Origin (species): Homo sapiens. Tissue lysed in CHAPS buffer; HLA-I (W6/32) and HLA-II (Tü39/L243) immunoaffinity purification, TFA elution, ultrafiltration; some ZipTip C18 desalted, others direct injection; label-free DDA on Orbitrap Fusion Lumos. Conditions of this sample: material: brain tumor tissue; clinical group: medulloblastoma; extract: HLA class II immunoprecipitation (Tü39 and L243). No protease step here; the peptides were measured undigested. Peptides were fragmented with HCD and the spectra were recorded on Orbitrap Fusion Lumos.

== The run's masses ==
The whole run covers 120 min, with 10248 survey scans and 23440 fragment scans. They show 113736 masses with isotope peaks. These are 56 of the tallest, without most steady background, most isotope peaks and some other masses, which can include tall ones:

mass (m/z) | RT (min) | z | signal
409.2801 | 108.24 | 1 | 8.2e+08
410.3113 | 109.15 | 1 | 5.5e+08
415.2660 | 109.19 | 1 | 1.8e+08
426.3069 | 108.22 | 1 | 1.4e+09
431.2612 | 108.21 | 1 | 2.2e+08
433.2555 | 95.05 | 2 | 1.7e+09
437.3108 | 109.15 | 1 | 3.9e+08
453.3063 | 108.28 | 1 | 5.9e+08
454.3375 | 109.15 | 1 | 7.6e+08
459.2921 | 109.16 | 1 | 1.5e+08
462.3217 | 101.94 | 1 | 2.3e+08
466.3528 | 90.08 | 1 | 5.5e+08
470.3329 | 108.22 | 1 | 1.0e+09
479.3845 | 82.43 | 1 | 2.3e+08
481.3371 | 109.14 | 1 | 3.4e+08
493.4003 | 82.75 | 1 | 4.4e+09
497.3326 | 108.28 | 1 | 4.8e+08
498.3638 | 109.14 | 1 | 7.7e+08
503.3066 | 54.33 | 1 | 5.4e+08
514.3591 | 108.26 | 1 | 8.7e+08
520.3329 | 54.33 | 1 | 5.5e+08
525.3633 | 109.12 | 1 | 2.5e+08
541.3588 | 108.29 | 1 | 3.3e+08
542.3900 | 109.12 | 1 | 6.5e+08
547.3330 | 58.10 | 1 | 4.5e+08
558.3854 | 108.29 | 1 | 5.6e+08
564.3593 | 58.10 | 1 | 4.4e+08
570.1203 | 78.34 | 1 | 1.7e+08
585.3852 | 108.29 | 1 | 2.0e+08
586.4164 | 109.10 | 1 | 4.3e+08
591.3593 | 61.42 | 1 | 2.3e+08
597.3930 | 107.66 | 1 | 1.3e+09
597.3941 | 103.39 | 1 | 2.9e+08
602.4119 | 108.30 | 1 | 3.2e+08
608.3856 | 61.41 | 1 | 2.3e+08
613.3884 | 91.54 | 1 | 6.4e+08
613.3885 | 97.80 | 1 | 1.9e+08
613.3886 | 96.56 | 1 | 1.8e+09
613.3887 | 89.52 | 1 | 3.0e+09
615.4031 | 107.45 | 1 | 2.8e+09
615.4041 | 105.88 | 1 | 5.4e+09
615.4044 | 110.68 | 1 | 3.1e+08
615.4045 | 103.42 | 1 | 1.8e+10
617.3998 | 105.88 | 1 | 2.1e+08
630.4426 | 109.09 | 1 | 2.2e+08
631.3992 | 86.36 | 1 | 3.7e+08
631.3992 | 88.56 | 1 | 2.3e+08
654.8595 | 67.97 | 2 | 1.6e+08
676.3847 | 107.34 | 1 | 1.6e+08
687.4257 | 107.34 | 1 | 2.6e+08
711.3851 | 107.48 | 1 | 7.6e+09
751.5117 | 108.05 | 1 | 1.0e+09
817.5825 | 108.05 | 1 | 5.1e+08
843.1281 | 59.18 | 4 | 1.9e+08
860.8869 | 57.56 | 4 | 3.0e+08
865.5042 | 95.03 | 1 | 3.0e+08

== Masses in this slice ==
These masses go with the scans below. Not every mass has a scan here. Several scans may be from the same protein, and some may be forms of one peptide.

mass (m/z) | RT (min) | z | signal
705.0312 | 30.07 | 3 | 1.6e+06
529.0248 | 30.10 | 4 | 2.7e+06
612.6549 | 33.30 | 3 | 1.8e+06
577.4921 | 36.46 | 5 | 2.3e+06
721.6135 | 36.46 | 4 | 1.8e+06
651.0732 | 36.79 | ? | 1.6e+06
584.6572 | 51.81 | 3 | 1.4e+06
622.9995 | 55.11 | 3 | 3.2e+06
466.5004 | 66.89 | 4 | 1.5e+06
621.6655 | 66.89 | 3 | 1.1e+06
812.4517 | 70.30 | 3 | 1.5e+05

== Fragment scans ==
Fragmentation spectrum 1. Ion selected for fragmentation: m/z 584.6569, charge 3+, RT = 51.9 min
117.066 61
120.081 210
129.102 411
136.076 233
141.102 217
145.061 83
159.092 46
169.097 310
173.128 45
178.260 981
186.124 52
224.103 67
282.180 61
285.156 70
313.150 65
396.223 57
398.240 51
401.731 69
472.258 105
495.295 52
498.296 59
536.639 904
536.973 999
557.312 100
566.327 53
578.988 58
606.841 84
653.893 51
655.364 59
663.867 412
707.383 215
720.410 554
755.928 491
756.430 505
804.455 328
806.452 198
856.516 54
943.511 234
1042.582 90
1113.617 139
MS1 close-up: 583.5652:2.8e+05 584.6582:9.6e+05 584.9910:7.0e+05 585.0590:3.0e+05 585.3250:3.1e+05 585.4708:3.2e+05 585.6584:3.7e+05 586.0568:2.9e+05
Interpretation: GSPAINVAVHVFRKAAD, 99%
Protein: Transthyretin (TTR, P02766)
Peak identities:
117.066 61 a2
120.081 210 F immonium
129.102 411 none
136.076 233 none
141.102 217 internal PA-CO
145.061 83 b2
159.092 46 none
169.097 310 internal PA
173.128 45 none
178.260 981 none
186.124 52 none
224.103 67 b3-H2O
282.180 61 internal PAI
285.156 70 a4
313.150 65 b4
396.223 57 internal PAIN
398.240 51 internal AINV
401.731 69 none
472.258 105 y8^2
495.295 52 internal PAINV
498.296 59 none
536.639 904 y15^3
536.973 999 y15^3 isotope
557.312 100 y10^2
566.327 53 internal PAINVA
578.988 58 none
606.841 84 y11^2
653.893 51 none
655.364 59 none
663.867 412 y12^2
707.383 215 y6
720.410 554 y13^2
755.928 491 y14^2
756.430 505 y14^2 isotope
804.455 328 y15^2
806.452 198 y7
856.516 54 none
943.511 234 y8
1042.582 90 y9
1113.617 139 y10

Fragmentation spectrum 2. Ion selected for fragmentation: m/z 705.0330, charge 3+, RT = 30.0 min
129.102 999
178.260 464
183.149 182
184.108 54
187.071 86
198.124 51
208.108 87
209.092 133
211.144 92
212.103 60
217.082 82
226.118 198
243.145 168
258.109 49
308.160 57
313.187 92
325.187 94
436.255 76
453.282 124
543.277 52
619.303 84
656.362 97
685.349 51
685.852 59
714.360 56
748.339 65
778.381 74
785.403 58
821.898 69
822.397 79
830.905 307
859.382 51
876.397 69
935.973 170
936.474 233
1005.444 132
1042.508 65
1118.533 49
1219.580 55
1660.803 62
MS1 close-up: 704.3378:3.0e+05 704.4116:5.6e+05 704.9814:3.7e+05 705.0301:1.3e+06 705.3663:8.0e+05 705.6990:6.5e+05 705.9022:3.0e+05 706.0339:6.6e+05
Interpretation: KNPLPSKETIEQEKQAGES, 90%
Protein: Thymosin beta-4 (TMSB4X, P62328)
Peak identities:
129.102 999 none
178.260 464 none
183.149 182 none
184.108 54 none
187.071 86 none
198.124 51 none
208.108 87 none
209.092 133 none
211.144 92 none
212.103 60 none
217.082 82 y2-H2O
226.118 198 b2-NH3
243.145 168 b2
258.109 49 internal AGE
308.160 57 none
313.187 92 internal PSK
325.187 94 internal NPL
436.255 76 b4-NH3
453.282 124 b4
543.277 52 internal PSKET
619.303 84 y6
656.362 97 internal PSKETI
685.349 51 none
685.852 59 none
714.360 56 none
748.339 65 none
778.381 74 none
785.403 58 none
821.898 69 y15-H2O^2
822.397 79 y15-NH3^2
830.905 307 y15^2
859.382 51 y8-NH3
876.397 69 y8
935.973 170 y17^2
936.474 233 y17^2 isotope
1005.444 132 y9
1042.508 65 none
1118.533 49 y10
1219.580 55 y11
1660.803 62 y15

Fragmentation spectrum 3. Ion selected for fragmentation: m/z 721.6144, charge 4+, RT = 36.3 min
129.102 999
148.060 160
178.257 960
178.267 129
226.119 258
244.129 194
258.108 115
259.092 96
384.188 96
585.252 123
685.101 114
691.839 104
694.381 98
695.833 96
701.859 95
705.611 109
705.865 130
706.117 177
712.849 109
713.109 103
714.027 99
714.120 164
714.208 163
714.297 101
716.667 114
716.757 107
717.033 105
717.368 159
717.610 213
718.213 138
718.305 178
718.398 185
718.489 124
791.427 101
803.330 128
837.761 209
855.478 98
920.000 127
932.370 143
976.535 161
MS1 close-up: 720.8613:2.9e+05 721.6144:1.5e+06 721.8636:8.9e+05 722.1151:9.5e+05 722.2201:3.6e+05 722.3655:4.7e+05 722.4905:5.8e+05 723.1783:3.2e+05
Interpretation: [+42.0106]-SDKPDM[+15.9949]AEIEKFDKSKLKKTETQE, 90%
Protein: Thymosin beta-4 (TMSB4X, P62328)
Peak identities:
129.102 999 none
148.060 160 y1
178.257 960 none
178.267 129 none
226.119 258 none
244.129 194 none
258.108 115 y2-H2O
259.092 96 y2-NH3
384.188 96 none
585.252 123 b5
685.101 114 none
691.839 104 none
694.381 98 y17^3
695.833 96 none
701.859 95 none
705.611 109 precursor-CH4SO^4
705.865 130 precursor-CH4SO^4 isotope
706.117 177 precursor-CH4SO^4 2nd isotope
712.849 109 none
713.109 103 none
714.027 99 none
714.120 164 none
714.208 163 none
714.297 101 none
716.667 114 none
716.757 107 none
717.033 105 b18^3
717.368 159 precursor-NH3^4
717.610 213 none
718.213 138 none
718.305 178 none
718.398 185 none
718.489 124 none
791.427 101 y13^2
803.330 128 b7
837.761 209 y21^3
855.478 98 y14^2
920.000 127 y15^2
932.370 143 b8
976.535 161 y8

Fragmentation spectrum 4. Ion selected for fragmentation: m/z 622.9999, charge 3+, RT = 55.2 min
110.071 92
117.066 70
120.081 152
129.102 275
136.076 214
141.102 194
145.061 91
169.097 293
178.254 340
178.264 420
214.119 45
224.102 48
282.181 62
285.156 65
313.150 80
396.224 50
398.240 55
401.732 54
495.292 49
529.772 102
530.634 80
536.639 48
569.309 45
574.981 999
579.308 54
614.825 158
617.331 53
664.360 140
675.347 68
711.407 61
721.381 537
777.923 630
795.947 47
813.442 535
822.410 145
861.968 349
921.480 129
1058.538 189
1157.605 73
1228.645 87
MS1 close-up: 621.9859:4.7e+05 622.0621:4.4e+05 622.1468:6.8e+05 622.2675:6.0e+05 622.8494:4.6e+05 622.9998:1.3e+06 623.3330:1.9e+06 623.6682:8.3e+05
Compared with scan 1, this peptide measures about 115.03 Da heavier. Shared peaks include that scan's b2 and b4. Moved by the same mass, divided by the ion's charge: that scan's y6 to 822.41 (y7 here), y7 to 921.48 (y8 here), y8 to 1058.54 (y9 here), y8^2 to 529.77 (y9^2 here), y9 to 1157.61 (y10 here).
Interpretation: GSPAINVAVHVFRKAADD, 99%
Protein: Transthyretin (TTR, P02766)
Peak identities:
110.071 92 H immonium
117.066 70 a2
120.081 152 F immonium
129.102 275 none
136.076 214 none
141.102 194 internal PA-CO
145.061 91 b2
169.097 293 internal PA
178.254 340 none
178.264 420 none
214.119 45 a3
224.102 48 b3-H2O
282.181 62 internal PAI
285.156 65 a4
313.150 80 b4
396.224 50 internal PAIN
398.240 55 internal AINV
401.732 54 none
495.292 49 internal PAINV
529.772 102 y9^2
530.634 80 none
536.639 48 none
569.309 45 none
574.981 999 y16^3
579.308 54 y10^2
614.825 158 y11^2
617.331 53 none
664.360 140 y12^2
675.347 68 y6
711.407 61 none
721.381 537 y13^2
777.923 630 y14^2
795.947 47 none
813.442 535 y15^2
822.410 145 y7
861.968 349 y16^2
921.480 129 y8
1058.538 189 y9
1157.605 73 y10
1228.645 87 y11

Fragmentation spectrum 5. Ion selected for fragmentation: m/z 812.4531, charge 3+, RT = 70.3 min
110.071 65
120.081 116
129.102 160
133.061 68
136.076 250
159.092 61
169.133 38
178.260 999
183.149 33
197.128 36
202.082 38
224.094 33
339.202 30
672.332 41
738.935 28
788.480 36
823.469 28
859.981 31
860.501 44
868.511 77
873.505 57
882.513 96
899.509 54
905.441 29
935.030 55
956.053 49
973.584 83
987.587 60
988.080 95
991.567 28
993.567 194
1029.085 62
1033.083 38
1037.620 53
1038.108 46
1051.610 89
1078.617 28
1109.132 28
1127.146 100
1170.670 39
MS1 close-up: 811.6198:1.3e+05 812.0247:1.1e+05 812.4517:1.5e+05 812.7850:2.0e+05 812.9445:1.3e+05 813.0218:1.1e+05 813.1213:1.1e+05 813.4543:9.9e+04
Interpretation: LAGRDLSRLPQLVGVSTPLQGGSN, 90%
Protein: Beta-1,4-galactosyltransferase 1 (B4GALT1, P15291)
Peak identities:
110.071 65 none
120.081 116 none
129.102 160 none
133.061 68 y1
136.076 250 none
159.092 61 none
169.133 38 none
178.260 999 none
183.149 33 none
197.128 36 none
202.082 38 y2-H2O
224.094 33 none
339.202 30 none
672.332 41 y7
738.935 28 b14^2
788.480 36 b15^2
823.469 28 b16-NH3^2
859.981 31 none
860.501 44 none
868.511 77 none
873.505 57 b17-H2O^2
882.513 96 b17^2
899.509 54 none
905.441 29 none
935.030 55 none
956.053 49 none
973.584 83 none
987.587 60 b19^2
988.080 95 b19^2 isotope
991.567 28 none
993.567 194 none
1029.085 62 none
1033.083 38 none
1037.620 53 none
1038.108 46 none
1051.610 89 b20^2
1078.617 28 none
1109.132 28 none
1127.146 100 none
1170.670 39 none

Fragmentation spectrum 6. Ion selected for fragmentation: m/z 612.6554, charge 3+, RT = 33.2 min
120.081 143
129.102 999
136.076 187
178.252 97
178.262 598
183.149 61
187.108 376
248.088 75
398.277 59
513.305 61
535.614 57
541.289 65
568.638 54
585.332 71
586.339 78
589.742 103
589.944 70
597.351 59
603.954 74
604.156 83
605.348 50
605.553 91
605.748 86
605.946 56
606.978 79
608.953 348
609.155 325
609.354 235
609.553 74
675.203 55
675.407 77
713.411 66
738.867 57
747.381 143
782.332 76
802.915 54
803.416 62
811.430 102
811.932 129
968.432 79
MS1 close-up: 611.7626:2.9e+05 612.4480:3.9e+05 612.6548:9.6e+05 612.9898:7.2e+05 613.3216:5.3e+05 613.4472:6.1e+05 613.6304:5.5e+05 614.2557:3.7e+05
Interpretation: DVKGIKVQSVDKQYND, 99%
Protein: Laminin subunit alpha-4 (LAMA4, Q16363)
Peak identities:
120.081 143 none
129.102 999 none
136.076 187 Y immonium
178.252 97 none
178.262 598 none
183.149 61 none
187.108 376 a2
248.088 75 y2
398.277 59 internal VKGI
513.305 61 b5
535.614 57 none
541.289 65 y14^3
568.638 54 none
585.332 71 b11^2
586.339 78 none
589.742 103 none
589.944 70 none
597.351 59 none
603.954 74 none
604.156 83 none
605.348 50 none
605.553 91 none
605.748 86 none
605.946 56 none
606.978 79 precursor-NH3^3
608.953 348 none
609.155 325 none
609.354 235 none
609.553 74 none
675.203 55 none
675.407 77 none
713.411 66 b13^2
738.867 57 y13-NH3^2
747.381 143 y13^2
782.332 76 y6
802.915 54 y14-NH3^2
803.416 62 y14-NH3^2 isotope
811.430 102 y14^2
811.932 129 y14^2 isotope
968.432 79 y8

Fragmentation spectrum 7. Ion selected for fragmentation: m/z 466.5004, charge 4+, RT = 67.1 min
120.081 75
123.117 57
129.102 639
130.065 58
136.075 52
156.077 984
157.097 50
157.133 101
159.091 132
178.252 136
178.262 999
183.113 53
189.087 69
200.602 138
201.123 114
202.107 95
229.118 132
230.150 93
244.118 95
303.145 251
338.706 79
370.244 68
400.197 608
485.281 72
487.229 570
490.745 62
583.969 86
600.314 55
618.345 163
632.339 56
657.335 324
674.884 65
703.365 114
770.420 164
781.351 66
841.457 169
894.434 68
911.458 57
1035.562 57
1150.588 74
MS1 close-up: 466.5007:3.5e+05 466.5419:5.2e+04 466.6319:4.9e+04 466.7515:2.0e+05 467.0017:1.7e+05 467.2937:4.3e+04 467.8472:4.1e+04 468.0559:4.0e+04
Interpretation: IDTKSYWKALGISPFH, 99%
Protein: Transthyretin (TTR, P02766)
Peak identities:
120.081 75 F immonium
123.117 57 none
129.102 639 none
130.065 58 none
136.075 52 Y immonium
156.077 984 y1
157.097 50 none
157.133 101 none
159.091 132 W immonium
178.252 136 none
178.262 999 none
183.113 53 none
189.087 69 none
200.602 138 y3^2
201.123 114 a2
202.107 95 none
229.118 132 b2
230.150 93 internal TK
244.118 95 y4^2
303.145 251 y2
338.706 79 none
370.244 68 internal KALG
400.197 608 y3
485.281 72 y9^2
487.229 570 y4
490.745 62 none
583.969 86 y15^3
600.314 55 y5
618.345 163 none
632.339 56 b11^2
657.335 324 y6
674.884 65 none
703.365 114 y12^2
770.420 164 y7
781.351 66 none
841.457 169 y8
894.434 68 b7
911.458 57 none
1035.562 57 none
1150.588 74 none

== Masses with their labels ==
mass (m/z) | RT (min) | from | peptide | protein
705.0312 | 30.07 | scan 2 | KNPLPSKETIEQEKQAGES | TMSB4X
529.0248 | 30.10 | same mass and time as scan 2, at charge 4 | KNPLPSKETIEQEKQAGES | TMSB4X
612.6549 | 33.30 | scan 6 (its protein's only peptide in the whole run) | DVKGIKVQSVDKQYND | LAMA4 (rests on one peptide)
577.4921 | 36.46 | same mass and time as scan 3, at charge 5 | [+42.0106]-SDKPDM[+15.9949]AEIEKFDKSKLKKTETQE | TMSB4X
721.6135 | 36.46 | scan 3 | [+42.0106]-SDKPDM[+15.9949]AEIEKFDKSKLKKTETQE | TMSB4X
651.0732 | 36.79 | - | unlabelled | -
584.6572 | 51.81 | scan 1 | GSPAINVAVHVFRKAAD | TTR
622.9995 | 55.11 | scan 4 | GSPAINVAVHVFRKAADD | TTR
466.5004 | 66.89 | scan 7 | IDTKSYWKALGISPFH | TTR
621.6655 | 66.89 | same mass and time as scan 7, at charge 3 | IDTKSYWKALGISPFH | TTR
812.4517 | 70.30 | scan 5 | LAGRDLSRLPQLVGVSTPLQGGSN | B4GALT1

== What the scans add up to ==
- Scans 1, 4 and 7: 3 peptides of Transthyretin (TTR, P02766). These scans cover residues 42-59 and 93-108 of its 147 residues.
- Scans 2 and 3: 2 peptides of Thymosin beta-4 (TMSB4X, P62328). These scans cover residues 2-44 of its 44 residues.